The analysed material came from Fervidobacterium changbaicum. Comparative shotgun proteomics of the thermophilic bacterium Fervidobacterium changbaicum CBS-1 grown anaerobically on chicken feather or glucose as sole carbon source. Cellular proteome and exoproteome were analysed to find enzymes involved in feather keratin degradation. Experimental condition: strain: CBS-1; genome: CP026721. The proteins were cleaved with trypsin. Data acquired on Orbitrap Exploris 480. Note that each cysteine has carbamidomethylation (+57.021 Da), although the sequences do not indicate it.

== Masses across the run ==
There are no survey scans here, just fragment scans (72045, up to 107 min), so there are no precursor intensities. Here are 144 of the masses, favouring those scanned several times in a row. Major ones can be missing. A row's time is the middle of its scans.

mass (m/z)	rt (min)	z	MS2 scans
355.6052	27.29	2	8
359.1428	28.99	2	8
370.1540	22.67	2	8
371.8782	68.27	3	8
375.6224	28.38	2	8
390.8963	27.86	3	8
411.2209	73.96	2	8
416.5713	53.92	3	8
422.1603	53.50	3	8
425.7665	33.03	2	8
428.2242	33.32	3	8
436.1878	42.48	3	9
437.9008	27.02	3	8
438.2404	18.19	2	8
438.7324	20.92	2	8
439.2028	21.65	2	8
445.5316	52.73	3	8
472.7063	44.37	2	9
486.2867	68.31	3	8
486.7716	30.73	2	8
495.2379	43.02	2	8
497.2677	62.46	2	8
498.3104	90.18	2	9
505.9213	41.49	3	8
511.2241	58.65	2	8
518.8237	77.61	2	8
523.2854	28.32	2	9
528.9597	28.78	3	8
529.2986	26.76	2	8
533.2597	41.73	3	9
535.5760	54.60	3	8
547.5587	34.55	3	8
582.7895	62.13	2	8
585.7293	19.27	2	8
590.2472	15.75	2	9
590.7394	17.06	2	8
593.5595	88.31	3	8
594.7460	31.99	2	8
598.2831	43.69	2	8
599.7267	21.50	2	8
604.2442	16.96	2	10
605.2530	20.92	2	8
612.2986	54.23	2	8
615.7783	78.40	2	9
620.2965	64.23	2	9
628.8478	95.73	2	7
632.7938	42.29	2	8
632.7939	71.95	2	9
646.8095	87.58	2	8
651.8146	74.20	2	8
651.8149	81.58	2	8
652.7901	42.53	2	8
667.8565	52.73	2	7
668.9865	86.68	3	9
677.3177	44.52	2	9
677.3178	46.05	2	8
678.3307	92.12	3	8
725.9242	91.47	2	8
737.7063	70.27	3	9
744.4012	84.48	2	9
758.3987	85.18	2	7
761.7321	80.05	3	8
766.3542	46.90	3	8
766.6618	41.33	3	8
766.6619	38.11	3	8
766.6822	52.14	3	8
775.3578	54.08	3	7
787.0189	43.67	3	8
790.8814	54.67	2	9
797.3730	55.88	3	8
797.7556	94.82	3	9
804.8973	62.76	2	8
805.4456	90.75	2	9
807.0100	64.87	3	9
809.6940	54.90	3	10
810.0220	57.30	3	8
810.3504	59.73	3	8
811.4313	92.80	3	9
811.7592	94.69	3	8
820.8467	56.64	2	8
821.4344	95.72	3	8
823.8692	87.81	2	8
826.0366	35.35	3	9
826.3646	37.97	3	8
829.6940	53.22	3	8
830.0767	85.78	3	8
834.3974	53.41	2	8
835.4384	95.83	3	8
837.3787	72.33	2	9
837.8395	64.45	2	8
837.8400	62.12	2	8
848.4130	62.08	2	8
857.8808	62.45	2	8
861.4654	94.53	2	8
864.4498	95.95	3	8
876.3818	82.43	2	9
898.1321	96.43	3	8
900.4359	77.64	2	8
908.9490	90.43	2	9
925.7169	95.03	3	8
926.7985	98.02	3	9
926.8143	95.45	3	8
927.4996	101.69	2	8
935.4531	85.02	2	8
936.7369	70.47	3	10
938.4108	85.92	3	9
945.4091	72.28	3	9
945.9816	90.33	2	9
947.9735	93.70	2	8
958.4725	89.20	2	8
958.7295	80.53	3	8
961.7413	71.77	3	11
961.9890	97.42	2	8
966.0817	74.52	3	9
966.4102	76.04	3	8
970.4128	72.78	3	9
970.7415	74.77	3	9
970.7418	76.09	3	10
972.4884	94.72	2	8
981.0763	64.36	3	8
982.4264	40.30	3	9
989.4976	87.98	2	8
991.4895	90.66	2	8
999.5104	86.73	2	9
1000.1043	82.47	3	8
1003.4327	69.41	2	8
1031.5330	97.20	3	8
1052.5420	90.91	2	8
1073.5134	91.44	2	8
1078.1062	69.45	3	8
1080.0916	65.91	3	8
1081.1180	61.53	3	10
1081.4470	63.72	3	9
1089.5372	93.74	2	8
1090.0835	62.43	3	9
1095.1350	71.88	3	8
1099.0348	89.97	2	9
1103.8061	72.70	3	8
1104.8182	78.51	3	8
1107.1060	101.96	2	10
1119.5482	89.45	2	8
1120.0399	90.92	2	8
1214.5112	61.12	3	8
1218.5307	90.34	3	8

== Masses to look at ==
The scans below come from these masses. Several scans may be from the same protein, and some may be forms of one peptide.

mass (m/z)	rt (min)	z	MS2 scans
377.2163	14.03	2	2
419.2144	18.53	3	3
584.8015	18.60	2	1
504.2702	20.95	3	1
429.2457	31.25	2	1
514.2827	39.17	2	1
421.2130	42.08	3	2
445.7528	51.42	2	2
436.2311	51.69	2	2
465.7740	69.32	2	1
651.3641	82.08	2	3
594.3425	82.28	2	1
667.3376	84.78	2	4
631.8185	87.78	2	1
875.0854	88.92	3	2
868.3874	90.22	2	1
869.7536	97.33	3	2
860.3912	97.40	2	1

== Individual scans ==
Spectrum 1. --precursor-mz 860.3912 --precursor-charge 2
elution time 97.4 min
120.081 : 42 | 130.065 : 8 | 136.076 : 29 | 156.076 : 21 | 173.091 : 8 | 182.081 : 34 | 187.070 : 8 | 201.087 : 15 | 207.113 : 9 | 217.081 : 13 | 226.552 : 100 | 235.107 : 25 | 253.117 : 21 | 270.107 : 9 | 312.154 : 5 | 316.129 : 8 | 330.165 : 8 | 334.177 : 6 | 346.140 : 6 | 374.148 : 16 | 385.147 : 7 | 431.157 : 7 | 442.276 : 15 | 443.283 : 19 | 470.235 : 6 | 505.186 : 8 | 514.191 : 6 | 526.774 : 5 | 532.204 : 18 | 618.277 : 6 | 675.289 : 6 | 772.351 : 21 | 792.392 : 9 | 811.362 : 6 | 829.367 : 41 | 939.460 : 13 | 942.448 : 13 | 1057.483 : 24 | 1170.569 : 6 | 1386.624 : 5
Match: EGFDTIDIGPGLMSMH (high)
Interpreted peaks:
120.081 : 42 <imm. F> | 130.065 : 8 <?> | 136.076 : 29 <?> | 156.076 : 21 <y1> | 173.091 : 8 <?> | 182.081 : 34 <?> | 187.070 : 8 <b2> | 201.087 : 15 <?> | 207.113 : 9 <?> | 217.081 : 13 <int DT> | 226.552 : 100 <?> | 235.107 : 25 <?> | 253.117 : 21 <?> | 270.107 : 9 <?> | 312.154 : 5 <int DTI-18> | 316.129 : 8 <b3-18> | 330.165 : 8 <int DTI> | 334.177 : 6 <?> | 346.140 : 6 <?> | 374.148 : 16 <y3> | 385.147 : 7 <?> | 431.157 : 7 <b4-18> | 442.276 : 15 <?> | 443.283 : 19 <?> | 470.235 : 6 <?> | 505.186 : 8 <y4> | 514.191 : 6 <?> | 526.774 : 5 <?> | 532.204 : 18 <b5-18> | 618.277 : 6 <y5> | 675.289 : 6 <y6> | 772.351 : 21 <y7> | 792.392 : 9 <?> | 811.362 : 6 <y8-18> | 829.367 : 41 <y8> | 939.460 : 13 <?> | 942.448 : 13 <y9> | 1057.483 : 24 <y10> | 1170.569 : 6 <y11> | 1386.624 : 5 <y13>

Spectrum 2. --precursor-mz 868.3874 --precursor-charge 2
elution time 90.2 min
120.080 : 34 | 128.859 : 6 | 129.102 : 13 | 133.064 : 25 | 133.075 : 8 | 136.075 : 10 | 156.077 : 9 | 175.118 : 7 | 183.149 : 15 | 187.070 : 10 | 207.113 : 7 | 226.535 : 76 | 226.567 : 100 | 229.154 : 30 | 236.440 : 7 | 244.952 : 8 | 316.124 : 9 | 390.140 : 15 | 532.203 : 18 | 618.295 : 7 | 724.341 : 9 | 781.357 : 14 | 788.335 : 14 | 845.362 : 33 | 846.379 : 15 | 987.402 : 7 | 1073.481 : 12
Against scan 1, this peptide measures about 15.99 Da heavier. The peaks in common include that scan's b2 and y1. Moved by the same mass: scan 1's y3 to 390.140, y7 to 788.335, y8 to 845.362, y10 to 1073.481.
Match: EGFDTIDIGPGLMSM[+15.9949]H (medium) / EGFDTIDIGPGLM[+15.9949]SMH (very low)
These differ only in where the modification sits.
Interpreted peaks, assuming the first:
120.080 : 34 <imm. F> | 128.859 : 6 <?> | 129.102 : 13 <?> | 133.064 : 25 <?> | 133.075 : 8 <?> | 136.075 : 10 <?> | 156.077 : 9 <y1> | 175.118 : 7 <?> | 183.149 : 15 <?> | 187.070 : 10 <b2> | 207.113 : 7 <?> | 226.535 : 76 <?> | 226.567 : 100 <?> | 229.154 : 30 <?> | 236.440 : 7 <?> | 244.952 : 8 <?> | 316.124 : 9 <b3-18> | 390.140 : 15 <y3> | 532.203 : 18 <b5-18> | 618.295 : 7 <?> | 724.341 : 9 <y7-64> | 781.357 : 14 <?> | 788.335 : 14 <y7> | 845.362 : 33 <y8> | 846.379 : 15 <?> | 987.402 : 7 <?> | 1073.481 : 12 <y10>

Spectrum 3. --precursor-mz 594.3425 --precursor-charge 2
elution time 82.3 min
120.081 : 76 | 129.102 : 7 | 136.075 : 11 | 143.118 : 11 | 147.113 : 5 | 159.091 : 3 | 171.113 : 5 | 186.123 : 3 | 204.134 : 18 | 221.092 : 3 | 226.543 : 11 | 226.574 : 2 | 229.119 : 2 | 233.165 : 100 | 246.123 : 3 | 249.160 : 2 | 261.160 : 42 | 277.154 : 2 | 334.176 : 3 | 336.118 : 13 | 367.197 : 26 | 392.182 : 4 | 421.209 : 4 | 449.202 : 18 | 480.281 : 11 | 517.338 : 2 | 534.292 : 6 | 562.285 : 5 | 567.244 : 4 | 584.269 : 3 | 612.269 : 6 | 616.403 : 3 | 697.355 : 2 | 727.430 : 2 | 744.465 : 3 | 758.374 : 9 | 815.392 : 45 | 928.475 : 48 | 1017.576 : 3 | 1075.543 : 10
Match: GISWQVSLLGK (fairly high)
Interpreted peaks:
120.081 : 76 <?> | 129.102 : 7 <y1-18> | 136.075 : 11 <?> | 143.118 : 11 <a2> | 147.113 : 5 <y1> | 159.091 : 3 <imm. W> | 171.113 : 5 <b2> | 186.123 : 3 <y2-18> | 204.134 : 18 <y2> | 221.092 : 3 <?> | 226.543 : 11 <?> | 226.574 : 2 <?> | 229.119 : 2 <?> | 233.165 : 100 <?> | 246.123 : 3 <?> | 249.160 : 2 <?> | 261.160 : 42 <?> | 277.154 : 2 <?> | 334.176 : 3 <?> | 336.118 : 13 <?> | 367.197 : 26 <?> | 392.182 : 4 <?> | 421.209 : 4 <?> | 449.202 : 18 <?> | 480.281 : 11 <?> | 517.338 : 2 <y5> | 534.292 : 6 <?> | 562.285 : 5 <?> | 567.244 : 4 <?> | 584.269 : 3 <?> | 612.269 : 6 <?> | 616.403 : 3 <y6> | 697.355 : 2 <?> | 727.430 : 2 <y7-17> | 744.465 : 3 <y7> | 758.374 : 9 <b7> | 815.392 : 45 <?> | 928.475 : 48 <?> | 1017.576 : 3 <y9> | 1075.543 : 10 <?>

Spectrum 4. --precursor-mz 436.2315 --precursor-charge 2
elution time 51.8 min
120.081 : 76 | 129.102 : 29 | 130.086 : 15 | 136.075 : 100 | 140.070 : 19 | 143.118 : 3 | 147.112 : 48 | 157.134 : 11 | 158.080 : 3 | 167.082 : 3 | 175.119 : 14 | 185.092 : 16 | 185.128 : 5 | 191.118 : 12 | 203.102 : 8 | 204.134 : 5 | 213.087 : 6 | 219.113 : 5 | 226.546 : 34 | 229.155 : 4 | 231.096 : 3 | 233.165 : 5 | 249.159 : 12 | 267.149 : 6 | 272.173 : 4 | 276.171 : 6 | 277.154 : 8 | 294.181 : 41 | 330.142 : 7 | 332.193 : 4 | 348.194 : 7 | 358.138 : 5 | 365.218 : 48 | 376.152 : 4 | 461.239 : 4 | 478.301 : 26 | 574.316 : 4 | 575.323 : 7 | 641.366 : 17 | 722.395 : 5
Match: ETYLAFK (high)
Interpreted peaks:
120.081 : 76 <imm. F> | 129.102 : 29 <y1-18> | 130.086 : 15 <y1-17> | 136.075 : 100 <imm. Y> | 140.070 : 19 <?> | 143.118 : 3 <?> | 147.112 : 48 <y1> | 157.134 : 11 <int LA-28> | 158.080 : 3 <?> | 167.082 : 3 <?> | 175.119 : 14 <?> | 185.092 : 16 <?> | 185.128 : 5 <int LA> | 191.118 : 12 <int AF-28> | 203.102 : 8 <a2> | 204.134 : 5 <?> | 213.087 : 6 <b2-18> | 219.113 : 5 <int AF> | 226.546 : 34 <?> | 229.155 : 4 <?> | 231.096 : 3 <b2> | 233.165 : 5 <?> | 249.159 : 12 <?> | 267.149 : 6 <?> | 272.173 : 4 <?> | 276.171 : 6 <y2-18> | 277.154 : 8 <y2-17> | 294.181 : 41 <y2> | 330.142 : 7 <?> | 332.193 : 4 <int LAF> | 348.194 : 7 <y3-17> | 358.138 : 5 <?> | 365.218 : 48 <y3> | 376.152 : 4 <b3-18> | 461.239 : 4 <?> | 478.301 : 26 <y4> | 574.316 : 4 <?> | 575.323 : 7 <?> | 641.366 : 17 <y5> | 722.395 : 5 <?>

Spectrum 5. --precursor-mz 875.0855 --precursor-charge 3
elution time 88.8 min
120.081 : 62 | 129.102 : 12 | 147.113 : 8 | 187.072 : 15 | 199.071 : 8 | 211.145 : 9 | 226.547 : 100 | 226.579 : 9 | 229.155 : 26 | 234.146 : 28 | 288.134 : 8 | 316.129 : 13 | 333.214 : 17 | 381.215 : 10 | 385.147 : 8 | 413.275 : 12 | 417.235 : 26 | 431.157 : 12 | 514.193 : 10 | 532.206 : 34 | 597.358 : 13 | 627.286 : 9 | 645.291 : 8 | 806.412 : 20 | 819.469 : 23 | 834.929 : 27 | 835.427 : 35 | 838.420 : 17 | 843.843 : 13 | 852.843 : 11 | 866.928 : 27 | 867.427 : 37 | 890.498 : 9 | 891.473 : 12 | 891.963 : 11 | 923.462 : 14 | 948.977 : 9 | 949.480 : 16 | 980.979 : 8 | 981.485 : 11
Match: EGFDTIDIGPGLM[+15.9949]SM[+15.9949]HAPFELVSK (fairly high)
Interpreted peaks:
120.081 : 62 <imm. F> | 129.102 : 12 <y1-18> | 147.113 : 8 <y1> | 187.072 : 15 <b2> | 199.071 : 8 <?> | 211.145 : 9 <?> | 226.547 : 100 <?> | 226.579 : 9 <?> | 229.155 : 26 <?> | 234.146 : 28 <y2> | 288.134 : 8 <?> | 316.129 : 13 <b3-18> | 333.214 : 17 <y3> | 381.215 : 10 <?> | 385.147 : 8 <?> | 413.275 : 12 <?> | 417.235 : 26 <?> | 431.157 : 12 <b4-18> | 514.193 : 10 <?> | 532.206 : 34 <b5-18> | 597.358 : 13 <?> | 627.286 : 9 <?> | 645.291 : 8 <b6-18> | 806.412 : 20 <y15-64^2> | 819.469 : 23 <y7> | 834.929 : 27 <y16-64^2> | 835.427 : 35 <y16-64^2 iso1> | 838.420 : 17 <y15^2> | 843.843 : 13 <?> | 852.843 : 11 <?> | 866.928 : 27 <y16^2> | 867.427 : 37 <y16^2 iso1> | 890.498 : 9 <y8> | 891.473 : 12 <y17-64^2> | 891.963 : 11 <?> | 923.462 : 14 <y17^2> | 948.977 : 9 <y18-64^2> | 949.480 : 16 <y18-64^2 iso1> | 980.979 : 8 <y18^2> | 981.485 : 11 <y18^2 iso1>

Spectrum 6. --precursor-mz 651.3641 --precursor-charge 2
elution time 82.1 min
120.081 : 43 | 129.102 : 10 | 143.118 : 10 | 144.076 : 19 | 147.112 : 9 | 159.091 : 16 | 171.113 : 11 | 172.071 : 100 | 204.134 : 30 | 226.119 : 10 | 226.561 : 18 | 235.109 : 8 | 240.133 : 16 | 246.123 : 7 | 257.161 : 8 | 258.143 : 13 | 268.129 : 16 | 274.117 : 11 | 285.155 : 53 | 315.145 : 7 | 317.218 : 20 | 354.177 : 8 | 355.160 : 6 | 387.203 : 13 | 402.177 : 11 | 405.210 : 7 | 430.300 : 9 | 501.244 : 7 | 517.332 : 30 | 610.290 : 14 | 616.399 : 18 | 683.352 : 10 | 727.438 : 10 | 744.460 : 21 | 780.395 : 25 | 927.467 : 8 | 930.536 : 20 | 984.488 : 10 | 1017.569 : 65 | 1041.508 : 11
Against scan 3, the neutral mass is about 114.04 Da heavier. Shared peaks include that scan's y1, y2, y5, y6, y7 and y9. Shifted by that mass: that scan's b2 to 285.155 (b3 here).
Match: NGISWQVSLLGK (high)
Interpreted peaks:
120.081 : 43 <?> | 129.102 : 10 <y1-18> | 143.118 : 10 <int GI-28> | 144.076 : 19 <a2> | 147.112 : 9 <y1> | 159.091 : 16 <imm. W> | 171.113 : 11 <int GI> | 172.071 : 100 <b2> | 204.134 : 30 <y2> | 226.119 : 10 <?> | 226.561 : 18 <?> | 235.109 : 8 <?> | 240.133 : 16 <int GIS-18> | 246.123 : 7 <int SW-28> | 257.161 : 8 <a3> | 258.143 : 13 <int GIS> | 268.129 : 16 <b3-17> | 274.117 : 11 <int SW> | 285.155 : 53 <b3> | 315.145 : 7 <int WQ> | 317.218 : 20 <y3> | 354.177 : 8 <b4-18> | 355.160 : 6 <b4-17> | 387.203 : 13 <int ISW> | 402.177 : 11 <int SWQ> | 405.210 : 7 <?> | 430.300 : 9 <y4> | 501.244 : 7 <int SWQV> | 517.332 : 30 <y5> | 610.290 : 14 <?> | 616.399 : 18 <y6> | 683.352 : 10 <?> | 727.438 : 10 <y7-17> | 744.460 : 21 <y7> | 780.395 : 25 <?> | 927.467 : 8 <?> | 930.536 : 20 <y8> | 984.488 : 10 <?> | 1017.569 : 65 <y9> | 1041.508 : 11 <?>

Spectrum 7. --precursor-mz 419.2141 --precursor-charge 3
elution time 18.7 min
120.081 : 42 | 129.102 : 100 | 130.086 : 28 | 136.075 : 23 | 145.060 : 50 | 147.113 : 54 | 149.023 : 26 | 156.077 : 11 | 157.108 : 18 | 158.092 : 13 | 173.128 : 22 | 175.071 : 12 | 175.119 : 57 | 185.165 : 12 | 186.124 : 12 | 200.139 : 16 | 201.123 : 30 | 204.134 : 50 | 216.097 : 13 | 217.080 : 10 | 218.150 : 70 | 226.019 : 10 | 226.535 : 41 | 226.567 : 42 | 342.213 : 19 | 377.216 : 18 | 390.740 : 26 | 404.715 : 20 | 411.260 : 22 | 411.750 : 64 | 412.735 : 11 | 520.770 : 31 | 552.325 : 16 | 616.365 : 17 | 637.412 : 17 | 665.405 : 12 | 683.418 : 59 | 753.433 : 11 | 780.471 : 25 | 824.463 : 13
Match: SGASEAHAELVGK (high)
Interpreted peaks:
120.081 : 42 <?> | 129.102 : 100 <y1-18> | 130.086 : 28 <y1-17> | 136.075 : 23 <?> | 145.060 : 50 <b2> | 147.113 : 54 <y1> | 149.023 : 26 <?> | 156.077 : 11 <?> | 157.108 : 18 <?> | 158.092 : 13 <?> | 173.128 : 22 <?> | 175.071 : 12 <?> | 175.119 : 57 <?> | 185.165 : 12 <?> | 186.124 : 12 <y2-18> | 200.139 : 16 <?> | 201.123 : 30 <?> | 204.134 : 50 <y2> | 216.097 : 13 <b3> | 217.080 : 10 <?> | 218.150 : 70 <?> | 226.019 : 10 <?> | 226.535 : 41 <?> | 226.567 : 42 <?> | 342.213 : 19 <?> | 377.216 : 18 <y7^2> | 390.740 : 26 <?> | 404.715 : 20 <?> | 411.260 : 22 <?> | 411.750 : 64 <?> | 412.735 : 11 <y8^2> | 520.770 : 31 <y10^2> | 552.325 : 16 <?> | 616.365 : 17 <y6> | 637.412 : 17 <?> | 665.405 : 12 <?> | 683.418 : 59 <?> | 753.433 : 11 <y7> | 780.471 : 25 <?> | 824.463 : 13 <y8>

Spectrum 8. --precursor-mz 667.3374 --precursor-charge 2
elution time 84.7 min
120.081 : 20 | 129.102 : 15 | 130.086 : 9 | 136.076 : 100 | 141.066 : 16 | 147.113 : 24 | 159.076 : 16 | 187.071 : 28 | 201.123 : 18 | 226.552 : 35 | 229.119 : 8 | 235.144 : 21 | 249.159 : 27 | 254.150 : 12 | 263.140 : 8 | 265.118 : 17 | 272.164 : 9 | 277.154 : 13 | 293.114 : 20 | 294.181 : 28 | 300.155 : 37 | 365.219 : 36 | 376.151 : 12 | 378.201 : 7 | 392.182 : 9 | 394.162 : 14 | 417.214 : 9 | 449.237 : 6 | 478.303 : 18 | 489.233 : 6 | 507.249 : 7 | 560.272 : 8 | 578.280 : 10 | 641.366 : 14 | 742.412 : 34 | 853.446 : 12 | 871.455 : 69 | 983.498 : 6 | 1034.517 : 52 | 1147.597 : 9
Relative to scan 4, this peptide measures about 462.21 Da heavier. The peaks in common include scan 4's y1, y2, y3, y4 and y5.
Match: ADLYETYLAFK (high)
Interpreted peaks:
120.081 : 20 <imm. F> | 129.102 : 15 <y1-18> | 130.086 : 9 <y1-17> | 136.076 : 100 <imm. Y> | 141.066 : 16 <?> | 147.113 : 24 <y1> | 159.076 : 16 <a2> | 187.071 : 28 <b2> | 201.123 : 18 <int DL-28> | 226.552 : 35 <?> | 229.119 : 8 <int DL> | 235.144 : 21 <?> | 249.159 : 27 <?> | 254.150 : 12 <?> | 263.140 : 8 <?> | 265.118 : 17 <int TY> | 272.164 : 9 <?> | 277.154 : 13 <y2-17> | 293.114 : 20 <int YE> | 294.181 : 28 <y2> | 300.155 : 37 <b3> | 365.219 : 36 <y3> | 376.151 : 12 <int YET-18> | 378.201 : 7 <int TYL> | 392.182 : 9 <int DLY> | 394.162 : 14 <int YET> | 417.214 : 9 <?> | 449.237 : 6 <int TYLA> | 478.303 : 18 <y4> | 489.233 : 6 <?> | 507.249 : 7 <?> | 560.272 : 8 <?> | 578.280 : 10 <?> | 641.366 : 14 <y5> | 742.412 : 34 <y6> | 853.446 : 12 <y7-18> | 871.455 : 69 <y7> | 983.498 : 6 <?> | 1034.517 : 52 <y8> | 1147.597 : 9 <y9>

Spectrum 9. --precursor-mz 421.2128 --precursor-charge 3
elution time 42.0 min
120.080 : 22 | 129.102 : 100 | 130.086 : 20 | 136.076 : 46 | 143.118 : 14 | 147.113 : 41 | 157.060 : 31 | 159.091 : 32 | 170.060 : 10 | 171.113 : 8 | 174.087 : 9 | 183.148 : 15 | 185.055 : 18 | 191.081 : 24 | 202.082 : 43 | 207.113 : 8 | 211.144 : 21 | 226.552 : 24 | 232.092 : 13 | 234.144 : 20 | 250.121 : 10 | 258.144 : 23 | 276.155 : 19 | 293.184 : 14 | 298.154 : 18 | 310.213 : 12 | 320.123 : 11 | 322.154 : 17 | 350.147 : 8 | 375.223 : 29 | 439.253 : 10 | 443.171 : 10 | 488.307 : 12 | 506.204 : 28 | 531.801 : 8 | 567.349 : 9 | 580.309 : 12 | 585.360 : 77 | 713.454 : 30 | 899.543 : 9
Match: SM[+15.9949]HAPFELVSK (low)
Interpreted peaks:
120.080 : 22 <imm. F> | 129.102 : 100 <y1-18> | 130.086 : 20 <y1-17> | 136.076 : 46 <?> | 143.118 : 14 <?> | 147.113 : 41 <y1> | 157.060 : 31 <?> | 159.091 : 32 <?> | 170.060 : 10 <?> | 171.113 : 8 <?> | 174.087 : 9 <?> | 183.148 : 15 <?> | 185.055 : 18 <?> | 191.081 : 24 <?> | 202.082 : 43 <?> | 207.113 : 8 <?> | 211.144 : 21 <?> | 226.552 : 24 <?> | 232.092 : 13 <?> | 234.144 : 20 <y2> | 250.121 : 10 <?> | 258.144 : 23 <?> | 276.155 : 19 <?> | 293.184 : 14 <?> | 298.154 : 18 <?> | 310.213 : 12 <?> | 320.123 : 11 <?> | 322.154 : 17 <?> | 350.147 : 8 <?> | 375.223 : 29 <?> | 439.253 : 10 <?> | 443.171 : 10 <b4> | 488.307 : 12 <?> | 506.204 : 28 <?> | 531.801 : 8 <?> | 567.349 : 9 <?> | 580.309 : 12 <?> | 585.360 : 77 <?> | 713.454 : 30 <?> | 899.543 : 9 <?>

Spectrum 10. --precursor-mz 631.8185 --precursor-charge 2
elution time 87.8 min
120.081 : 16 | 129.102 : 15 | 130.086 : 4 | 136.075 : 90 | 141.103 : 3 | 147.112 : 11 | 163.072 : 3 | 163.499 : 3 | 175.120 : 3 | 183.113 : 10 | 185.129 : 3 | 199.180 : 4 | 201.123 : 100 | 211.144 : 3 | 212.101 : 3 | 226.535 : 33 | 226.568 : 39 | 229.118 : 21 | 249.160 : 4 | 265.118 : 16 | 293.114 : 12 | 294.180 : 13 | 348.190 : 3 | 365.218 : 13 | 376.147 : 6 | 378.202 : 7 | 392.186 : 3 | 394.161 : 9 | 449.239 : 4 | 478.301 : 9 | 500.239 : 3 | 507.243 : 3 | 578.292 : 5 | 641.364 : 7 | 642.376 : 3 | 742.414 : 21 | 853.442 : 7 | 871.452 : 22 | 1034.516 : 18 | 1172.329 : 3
Compared with scan 8, the neutral mass is about 71.04 Da lighter. The peaks in common include scan 8's y1, y2, y3, y4, y5, y6, y7 and y8. Moved by the same mass: scan 8's b3 to 229.118 (b2 here).
Match: DLYETYLAFK (high)
Interpreted peaks:
120.081 : 16 <imm. F> | 129.102 : 15 <y1-18> | 130.086 : 4 <y1-17> | 136.075 : 90 <imm. Y> | 141.103 : 3 <?> | 147.112 : 11 <y1> | 163.072 : 3 <?> | 163.499 : 3 <?> | 175.120 : 3 <?> | 183.113 : 10 <?> | 185.129 : 3 <int LA> | 199.180 : 4 <?> | 201.123 : 100 <a2> | 211.144 : 3 <?> | 212.101 : 3 <?> | 226.535 : 33 <?> | 226.568 : 39 <?> | 229.118 : 21 <b2> | 249.160 : 4 <?> | 265.118 : 16 <int TY> | 293.114 : 12 <int YE> | 294.180 : 13 <y2> | 348.190 : 3 <y3-17> | 365.218 : 13 <y3> | 376.147 : 6 <int YET-18> | 378.202 : 7 <int TYL> | 392.186 : 3 <b3> | 394.161 : 9 <int YET> | 449.239 : 4 <int TYLA> | 478.301 : 9 <y4> | 500.239 : 3 <?> | 507.243 : 3 <int LYET> | 578.292 : 5 <?> | 641.364 : 7 <y5> | 642.376 : 3 <?> | 742.414 : 21 <y6> | 853.442 : 7 <y7-18> | 871.452 : 22 <y7> | 1034.516 : 18 <y8> | 1172.329 : 3 <?>

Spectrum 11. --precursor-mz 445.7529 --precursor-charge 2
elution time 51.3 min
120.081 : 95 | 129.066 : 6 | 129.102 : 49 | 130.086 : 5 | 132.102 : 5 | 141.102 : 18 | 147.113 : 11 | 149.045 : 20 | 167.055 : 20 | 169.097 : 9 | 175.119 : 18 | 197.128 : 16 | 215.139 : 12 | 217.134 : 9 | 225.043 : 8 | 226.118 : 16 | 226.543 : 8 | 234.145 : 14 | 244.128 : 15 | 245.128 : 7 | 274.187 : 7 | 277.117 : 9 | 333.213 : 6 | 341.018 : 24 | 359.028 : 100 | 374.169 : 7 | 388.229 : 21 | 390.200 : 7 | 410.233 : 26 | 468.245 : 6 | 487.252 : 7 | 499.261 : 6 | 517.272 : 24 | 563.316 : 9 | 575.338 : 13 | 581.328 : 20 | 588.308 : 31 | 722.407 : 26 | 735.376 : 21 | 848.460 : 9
Compared with scan 5, this peptide measures about 1732.74 Da lighter. Recurring here: scan 5's y1, y2 and y3.
Match: APFELVSK (high)
Interpreted peaks:
120.081 : 95 <imm. F> | 129.066 : 6 <?> | 129.102 : 49 <y1-18> | 130.086 : 5 <y1-17> | 132.102 : 5 <?> | 141.102 : 18 <a2> | 147.113 : 11 <y1> | 149.045 : 20 <?> | 167.055 : 20 <?> | 169.097 : 9 <b2> | 175.119 : 18 <?> | 197.128 : 16 <?> | 215.139 : 12 <y4-17^2> | 217.134 : 9 <?> | 225.043 : 8 <?> | 226.118 : 16 <?> | 226.543 : 8 <?> | 234.145 : 14 <y2> | 244.128 : 15 <?> | 245.128 : 7 <?> | 274.187 : 7 <?> | 277.117 : 9 <?> | 333.213 : 6 <y3> | 341.018 : 24 <?> | 359.028 : 100 <?> | 374.169 : 7 <int PFE> | 388.229 : 21 <?> | 390.200 : 7 <int FEL> | 410.233 : 26 <y7^2> | 468.245 : 6 <?> | 487.252 : 7 <int PFEL> | 499.261 : 6 <?> | 517.272 : 24 <?> | 563.316 : 9 <?> | 575.338 : 13 <y5> | 581.328 : 20 <?> | 588.308 : 31 <?> | 722.407 : 26 <y6> | 735.376 : 21 <?> | 848.460 : 9 <?>

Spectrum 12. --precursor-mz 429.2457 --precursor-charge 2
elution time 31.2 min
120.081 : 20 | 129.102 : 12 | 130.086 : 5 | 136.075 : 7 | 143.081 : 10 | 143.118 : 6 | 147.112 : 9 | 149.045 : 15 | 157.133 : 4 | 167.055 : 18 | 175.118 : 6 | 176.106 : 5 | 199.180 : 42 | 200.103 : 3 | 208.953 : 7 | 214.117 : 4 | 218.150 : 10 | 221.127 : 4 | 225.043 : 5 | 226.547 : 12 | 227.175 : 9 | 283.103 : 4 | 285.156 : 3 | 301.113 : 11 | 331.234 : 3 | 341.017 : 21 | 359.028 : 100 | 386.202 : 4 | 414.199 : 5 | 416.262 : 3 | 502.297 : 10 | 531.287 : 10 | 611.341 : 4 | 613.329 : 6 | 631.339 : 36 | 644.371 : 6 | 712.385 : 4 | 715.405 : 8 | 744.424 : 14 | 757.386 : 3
Match: AAAIDQLR (fairly high)
Interpreted peaks:
120.081 : 20 <?> | 129.102 : 12 <?> | 130.086 : 5 <?> | 136.075 : 7 <?> | 143.081 : 10 <b2> | 143.118 : 6 <?> | 147.112 : 9 <?> | 149.045 : 15 <?> | 157.133 : 4 <?> | 167.055 : 18 <?> | 175.118 : 6 <y1> | 176.106 : 5 <?> | 199.180 : 42 <?> | 200.103 : 3 <?> | 208.953 : 7 <?> | 214.117 : 4 <b3> | 218.150 : 10 <?> | 221.127 : 4 <?> | 225.043 : 5 <?> | 226.547 : 12 <?> | 227.175 : 9 <?> | 283.103 : 4 <?> | 285.156 : 3 <?> | 301.113 : 11 <?> | 331.234 : 3 <?> | 341.017 : 21 <?> | 359.028 : 100 <?> | 386.202 : 4 <?> | 414.199 : 5 <?> | 416.262 : 3 <y3> | 502.297 : 10 <?> | 531.287 : 10 <y4> | 611.341 : 4 <?> | 613.329 : 6 <?> | 631.339 : 36 <?> | 644.371 : 6 <y5> | 712.385 : 4 <?> | 715.405 : 8 <y6> | 744.424 : 14 <?> | 757.386 : 3 <?>

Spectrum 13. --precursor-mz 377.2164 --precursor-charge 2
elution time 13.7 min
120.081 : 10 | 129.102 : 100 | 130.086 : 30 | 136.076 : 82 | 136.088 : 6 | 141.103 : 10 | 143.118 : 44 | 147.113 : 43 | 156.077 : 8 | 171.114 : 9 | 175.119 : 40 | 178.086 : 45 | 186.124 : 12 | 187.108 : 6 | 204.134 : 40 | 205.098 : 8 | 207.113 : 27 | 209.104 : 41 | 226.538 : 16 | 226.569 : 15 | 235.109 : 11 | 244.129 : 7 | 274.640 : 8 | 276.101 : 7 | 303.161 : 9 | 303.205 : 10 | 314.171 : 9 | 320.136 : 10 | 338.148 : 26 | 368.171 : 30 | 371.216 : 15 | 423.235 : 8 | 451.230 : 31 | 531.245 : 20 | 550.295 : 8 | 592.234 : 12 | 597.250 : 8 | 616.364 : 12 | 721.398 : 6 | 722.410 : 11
Against scan 7, the neutral mass is about 502.20 Da lighter. The peaks in common include scan 7's y1, y2 and y6.
Match: HAELVGK (high)
Interpreted peaks:
120.081 : 10 <?> | 129.102 : 100 <y1-18> | 130.086 : 30 <y1-17> | 136.076 : 82 <?> | 136.088 : 6 <?> | 141.103 : 10 <?> | 143.118 : 44 <?> | 147.113 : 43 <y1> | 156.077 : 8 <?> | 171.114 : 9 <?> | 175.119 : 40 <?> | 178.086 : 45 <?> | 186.124 : 12 <y2-18> | 187.108 : 6 <y2-17> | 204.134 : 40 <y2> | 205.098 : 8 <?> | 207.113 : 27 <?> | 209.104 : 41 <b2> | 226.538 : 16 <?> | 226.569 : 15 <?> | 235.109 : 11 <?> | 244.129 : 7 <?> | 274.640 : 8 <?> | 276.101 : 7 <?> | 303.161 : 9 <?> | 303.205 : 10 <y3> | 314.171 : 9 <int AEL> | 320.136 : 10 <b3-18> | 338.148 : 26 <b3> | 368.171 : 30 <?> | 371.216 : 15 <?> | 423.235 : 8 <a4> | 451.230 : 31 <b4> | 531.245 : 20 <?> | 550.295 : 8 <b5> | 592.234 : 12 <?> | 597.250 : 8 <?> | 616.364 : 12 <y6> | 721.398 : 6 <?> | 722.410 : 11 <?>

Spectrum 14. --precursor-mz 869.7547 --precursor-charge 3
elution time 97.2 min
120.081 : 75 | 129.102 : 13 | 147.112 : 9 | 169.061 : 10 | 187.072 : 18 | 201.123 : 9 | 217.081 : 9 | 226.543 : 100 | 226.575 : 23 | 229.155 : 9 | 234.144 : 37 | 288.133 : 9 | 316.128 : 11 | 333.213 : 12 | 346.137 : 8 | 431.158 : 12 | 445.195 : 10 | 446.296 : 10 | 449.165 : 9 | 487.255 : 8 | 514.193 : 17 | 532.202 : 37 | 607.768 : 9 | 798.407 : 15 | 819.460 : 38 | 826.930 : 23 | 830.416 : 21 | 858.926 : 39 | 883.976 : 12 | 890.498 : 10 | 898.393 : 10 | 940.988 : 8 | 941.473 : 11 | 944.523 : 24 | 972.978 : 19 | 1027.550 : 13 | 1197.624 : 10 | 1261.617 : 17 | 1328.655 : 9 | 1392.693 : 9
Relative to scan 5, this peptide measures about 15.99 Da lighter. Recurring here: scan 5's b2, y1, y2, y3, y7 and y8. Moved by the same mass, divided by the ion's charge: scan 5's y15^2 to 830.416, y16^2 to 858.926, y18^2 to 972.978.
Match: EGFDTIDIGPGLMSM[+15.9949]HAPFELVSK (fairly high) / EGFDTIDIGPGLM[+15.9949]SMHAPFELVSK (very low)
These differ only in where the modification sits.
Interpreted peaks, assuming the first:
120.081 : 75 <imm. F> | 129.102 : 13 <y1-18> | 147.112 : 9 <y1> | 169.061 : 10 <b2-18> | 187.072 : 18 <b2> | 201.123 : 9 <?> | 217.081 : 9 <int DT> | 226.543 : 100 <?> | 226.575 : 23 <?> | 229.155 : 9 <?> | 234.144 : 37 <y2> | 288.133 : 9 <?> | 316.128 : 11 <b3-18> | 333.213 : 12 <y3> | 346.137 : 8 <?> | 431.158 : 12 <b4-18> | 445.195 : 10 <int DTID> | 446.296 : 10 <y4> | 449.165 : 9 <b4> | 487.255 : 8 <int PFEL> | 514.193 : 17 <?> | 532.202 : 37 <b5-18> | 607.768 : 9 <?> | 798.407 : 15 <?> | 819.460 : 38 <y7> | 826.930 : 23 <y16-64^2> | 830.416 : 21 <y15^2> | 858.926 : 39 <y16^2> | 883.976 : 12 <?> | 890.498 : 10 <y8> | 898.393 : 10 <?> | 940.988 : 8 <?> | 941.473 : 11 <?> | 944.523 : 24 <?> | 972.978 : 19 <y18^2> | 1027.550 : 13 <y9> | 1197.624 : 10 <y11-64> | 1261.617 : 17 <y11> | 1328.655 : 9 <?> | 1392.693 : 9 <?>

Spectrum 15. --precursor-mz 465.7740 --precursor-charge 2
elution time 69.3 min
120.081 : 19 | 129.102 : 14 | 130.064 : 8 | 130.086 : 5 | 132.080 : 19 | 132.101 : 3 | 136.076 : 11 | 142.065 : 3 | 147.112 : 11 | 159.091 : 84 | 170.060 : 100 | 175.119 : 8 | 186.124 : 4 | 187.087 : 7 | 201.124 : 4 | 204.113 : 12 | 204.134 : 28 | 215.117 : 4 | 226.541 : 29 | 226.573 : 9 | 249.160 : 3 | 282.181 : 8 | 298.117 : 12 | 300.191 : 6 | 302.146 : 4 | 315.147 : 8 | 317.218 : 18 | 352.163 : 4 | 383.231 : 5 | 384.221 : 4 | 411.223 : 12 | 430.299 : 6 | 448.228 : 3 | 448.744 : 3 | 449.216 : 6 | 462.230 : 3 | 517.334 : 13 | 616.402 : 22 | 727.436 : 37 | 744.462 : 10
Relative to scan 3, this peptide measures about 257.14 Da lighter. The peaks in common include scan 3's y1, y2, y5, y6 and y7.
Match: WQVSLLGK (high)
Interpreted peaks:
120.081 : 19 <?> | 129.102 : 14 <y1-18> | 130.064 : 8 <?> | 130.086 : 5 <y1-17> | 132.080 : 19 <?> | 132.101 : 3 <?> | 136.076 : 11 <?> | 142.065 : 3 <?> | 147.112 : 11 <y1> | 159.091 : 84 <imm. W> | 170.060 : 100 <?> | 175.119 : 8 <?> | 186.124 : 4 <y2-18> | 187.087 : 7 <?> | 201.124 : 4 <int SL> | 204.113 : 12 <?> | 204.134 : 28 <y2> | 215.117 : 4 <?> | 226.541 : 29 <?> | 226.573 : 9 <?> | 249.160 : 3 <?> | 282.181 : 8 <?> | 298.117 : 12 <b2-17> | 300.191 : 6 <y3-17> | 302.146 : 4 <?> | 315.147 : 8 <b2> | 317.218 : 18 <y3> | 352.163 : 4 <?> | 383.231 : 5 <?> | 384.221 : 4 <?> | 411.223 : 12 <?> | 430.299 : 6 <y4> | 448.228 : 3 <?> | 448.744 : 3 <?> | 449.216 : 6 <?> | 462.230 : 3 <?> | 517.334 : 13 <y5> | 616.402 : 22 <y6> | 727.436 : 37 <y7-17> | 744.462 : 10 <y7>

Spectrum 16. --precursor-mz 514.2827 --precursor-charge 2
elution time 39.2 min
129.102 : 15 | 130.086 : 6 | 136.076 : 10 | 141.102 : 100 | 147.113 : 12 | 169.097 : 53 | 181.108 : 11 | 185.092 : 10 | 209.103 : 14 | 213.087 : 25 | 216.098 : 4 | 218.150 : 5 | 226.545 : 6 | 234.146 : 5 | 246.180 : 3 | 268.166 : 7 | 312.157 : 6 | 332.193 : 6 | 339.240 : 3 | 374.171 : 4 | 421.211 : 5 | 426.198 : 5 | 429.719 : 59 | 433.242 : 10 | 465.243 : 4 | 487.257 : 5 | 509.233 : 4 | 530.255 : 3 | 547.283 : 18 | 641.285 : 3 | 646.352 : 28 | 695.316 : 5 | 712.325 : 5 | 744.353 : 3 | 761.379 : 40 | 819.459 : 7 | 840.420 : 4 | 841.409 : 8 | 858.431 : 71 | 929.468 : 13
Against scan 14, this peptide measures about 1579.69 Da lighter. Shared peaks include that scan's y1, y2 and y7.
Match: HAPFELVSK (low)
Interpreted peaks:
129.102 : 15 <y1-18> | 130.086 : 6 <y1-17> | 136.076 : 10 <?> | 141.102 : 100 <?> | 147.113 : 12 <y1> | 169.097 : 53 <?> | 181.108 : 11 <a2> | 185.092 : 10 <?> | 209.103 : 14 <b2> | 213.087 : 25 <?> | 216.098 : 4 <?> | 218.150 : 5 <?> | 226.545 : 6 <?> | 234.146 : 5 <y2> | 246.180 : 3 <?> | 268.166 : 7 <?> | 312.157 : 6 <?> | 332.193 : 6 <?> | 339.240 : 3 <?> | 374.171 : 4 <?> | 421.211 : 5 <?> | 426.198 : 5 <?> | 429.719 : 59 <?> | 433.242 : 10 <?> | 465.243 : 4 <?> | 487.257 : 5 <?> | 509.233 : 4 <?> | 530.255 : 3 <?> | 547.283 : 18 <?> | 641.285 : 3 <?> | 646.352 : 28 <?> | 695.316 : 5 <?> | 712.325 : 5 <?> | 744.353 : 3 <?> | 761.379 : 40 <?> | 819.459 : 7 <y7> | 840.420 : 4 <?> | 841.409 : 8 <?> | 858.431 : 71 <?> | 929.468 : 13 <?>

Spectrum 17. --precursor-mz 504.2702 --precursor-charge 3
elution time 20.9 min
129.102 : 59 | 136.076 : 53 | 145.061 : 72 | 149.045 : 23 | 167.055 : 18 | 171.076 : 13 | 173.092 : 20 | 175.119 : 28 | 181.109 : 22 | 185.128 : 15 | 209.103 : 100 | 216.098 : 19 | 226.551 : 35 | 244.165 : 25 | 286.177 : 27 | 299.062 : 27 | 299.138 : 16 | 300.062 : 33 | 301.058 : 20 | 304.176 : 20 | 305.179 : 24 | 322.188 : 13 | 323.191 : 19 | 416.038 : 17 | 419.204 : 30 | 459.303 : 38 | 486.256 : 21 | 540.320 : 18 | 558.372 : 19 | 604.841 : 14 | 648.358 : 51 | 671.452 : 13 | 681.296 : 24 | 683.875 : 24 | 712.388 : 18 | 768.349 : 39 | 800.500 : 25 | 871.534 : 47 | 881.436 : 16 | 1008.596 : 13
Relative to scan 7, the neutral mass is about 255.17 Da heavier. Shared peaks include scan 7's b2 and b3. Moved by the same mass, divided by the ion's charge: that scan's y2 to 459.303 (y4 here), y6 to 871.534 (y8 here), y7 to 1008.596 (y9 here), y8^2 to 540.320 (y10^2 here), y10^2 to 648.358 (y12^2 here).
Match: SGASEAHAELVGKVR (high)
Interpreted peaks:
129.102 : 59 <?> | 136.076 : 53 <?> | 145.061 : 72 <b2> | 149.045 : 23 <?> | 167.055 : 18 <?> | 171.076 : 13 <?> | 173.092 : 20 <?> | 175.119 : 28 <y1> | 181.109 : 22 <?> | 185.128 : 15 <?> | 209.103 : 100 <?> | 216.098 : 19 <b3> | 226.551 : 35 <?> | 244.165 : 25 <?> | 286.177 : 27 <?> | 299.062 : 27 <?> | 299.138 : 16 <?> | 300.062 : 33 <?> | 301.058 : 20 <?> | 304.176 : 20 <?> | 305.179 : 24 <?> | 322.188 : 13 <?> | 323.191 : 19 <?> | 416.038 : 17 <?> | 419.204 : 30 <?> | 459.303 : 38 <y4> | 486.256 : 21 <?> | 540.320 : 18 <y10^2> | 558.372 : 19 <y5> | 604.841 : 14 <y11^2> | 648.358 : 51 <y12^2> | 671.452 : 13 <y6> | 681.296 : 24 <?> | 683.875 : 24 <y13^2> | 712.388 : 18 <y14^2> | 768.349 : 39 <?> | 800.500 : 25 <y7> | 871.534 : 47 <y8> | 881.436 : 16 <?> | 1008.596 : 13 <y9>

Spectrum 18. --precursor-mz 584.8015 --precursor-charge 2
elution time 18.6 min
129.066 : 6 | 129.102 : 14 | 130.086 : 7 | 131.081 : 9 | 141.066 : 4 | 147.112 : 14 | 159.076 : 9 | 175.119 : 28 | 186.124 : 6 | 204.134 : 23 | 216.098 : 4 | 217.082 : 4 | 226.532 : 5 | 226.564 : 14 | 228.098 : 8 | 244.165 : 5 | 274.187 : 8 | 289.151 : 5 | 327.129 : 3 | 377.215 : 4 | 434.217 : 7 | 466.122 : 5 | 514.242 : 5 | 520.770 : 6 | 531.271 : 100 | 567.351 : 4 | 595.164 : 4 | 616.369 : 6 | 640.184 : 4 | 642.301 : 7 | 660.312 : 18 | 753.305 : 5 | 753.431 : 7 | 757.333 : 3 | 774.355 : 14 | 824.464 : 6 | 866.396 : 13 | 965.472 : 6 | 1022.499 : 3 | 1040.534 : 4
Against scan 7, the neutral mass is about 87.03 Da lighter. Recurring here: that scan's y1, y2, y6, y7, y7^2, y8 and y10^2. Moved by the same mass: scan 7's b3 to 129.066 (b2 here).
Match: GASEAHAELVGK (high)
Interpreted peaks:
129.066 : 6 <b2> | 129.102 : 14 <y1-18> | 130.086 : 7 <y1-17> | 131.081 : 9 <?> | 141.066 : 4 <?> | 147.112 : 14 <y1> | 159.076 : 9 <?> | 175.119 : 28 <?> | 186.124 : 6 <y2-18> | 204.134 : 23 <y2> | 216.098 : 4 <b3> | 217.082 : 4 <?> | 226.532 : 5 <?> | 226.564 : 14 <?> | 228.098 : 8 <?> | 244.165 : 5 <?> | 274.187 : 8 <?> | 289.151 : 5 <?> | 327.129 : 3 <b4-18> | 377.215 : 4 <y7^2> | 434.217 : 7 <?> | 466.122 : 5 <?> | 514.242 : 5 <?> | 520.770 : 6 <y10^2> | 531.271 : 100 <?> | 567.351 : 4 <?> | 595.164 : 4 <?> | 616.369 : 6 <y6> | 640.184 : 4 <?> | 642.301 : 7 <?> | 660.312 : 18 <?> | 753.305 : 5 <b8> | 753.431 : 7 <y7> | 757.333 : 3 <?> | 774.355 : 14 <?> | 824.464 : 6 <y8> | 866.396 : 13 <b9> | 965.472 : 6 <b10> | 1022.499 : 3 <b11> | 1040.534 : 4 <y10>

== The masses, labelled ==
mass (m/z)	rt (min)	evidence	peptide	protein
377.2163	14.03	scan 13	HAELVGK	M18 family aminopeptidase (A0ABX5QQN0)
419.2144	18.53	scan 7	SGASEAHAELVGK	M18 family aminopeptidase (A0ABX5QQN0)
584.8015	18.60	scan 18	GASEAHAELVGK	M18 family aminopeptidase (A0ABX5QQN0)
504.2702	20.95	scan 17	SGASEAHAELVGKVR	M18 family aminopeptidase (A0ABX5QQN0)
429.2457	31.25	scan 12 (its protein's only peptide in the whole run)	AAAIDQLR	ftsY (rests on one peptide)
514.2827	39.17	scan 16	HAPFELVSK (uncertain)	M18 family aminopeptidase (A0ABX5QQN0), if the peptide is right
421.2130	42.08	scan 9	SM[+15.9949]HAPFELVSK (uncertain)	M18 family aminopeptidase (A0ABX5QQN0), if the peptide is right
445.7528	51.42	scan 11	APFELVSK	M18 family aminopeptidase (A0ABX5QQN0)
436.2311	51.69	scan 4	ETYLAFK	M18 family aminopeptidase (A0ABX5QQN0)
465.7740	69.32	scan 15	WQVSLLGK	M18 family aminopeptidase (A0ABX5QQN0)
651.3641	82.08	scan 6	NGISWQVSLLGK	M18 family aminopeptidase (A0ABX5QQN0)
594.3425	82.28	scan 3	GISWQVSLLGK	M18 family aminopeptidase (A0ABX5QQN0)
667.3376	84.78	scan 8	ADLYETYLAFK	M18 family aminopeptidase (A0ABX5QQN0)
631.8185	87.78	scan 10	DLYETYLAFK	M18 family aminopeptidase (A0ABX5QQN0)
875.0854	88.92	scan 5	EGFDTIDIGPGLM[+15.9949]SM[+15.9949]HAPFELVSK	M18 family aminopeptidase (A0ABX5QQN0)
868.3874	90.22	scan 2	EGFDTIDIGPGLMSM[+15.9949]H (site uncertain)	M18 family aminopeptidase (A0ABX5QQN0)
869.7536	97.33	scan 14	EGFDTIDIGPGLMSM[+15.9949]HAPFELVSK (site uncertain)	M18 family aminopeptidase (A0ABX5QQN0)
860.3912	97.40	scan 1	EGFDTIDIGPGLMSMH	M18 family aminopeptidase (A0ABX5QQN0)

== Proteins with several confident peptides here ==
- Scans 1, 2, 3, 4, 5, 6, 7, 8, 10, 11, 13, 14, 15, 17 and 18: 13 peptides of M18 family aminopeptidase (CBS1_02125, A0ABX5QQN0). These scans cover residues 360-374, 380-391 and 407-441 of its 447 residues. Scans 9 and 16 may belong here too.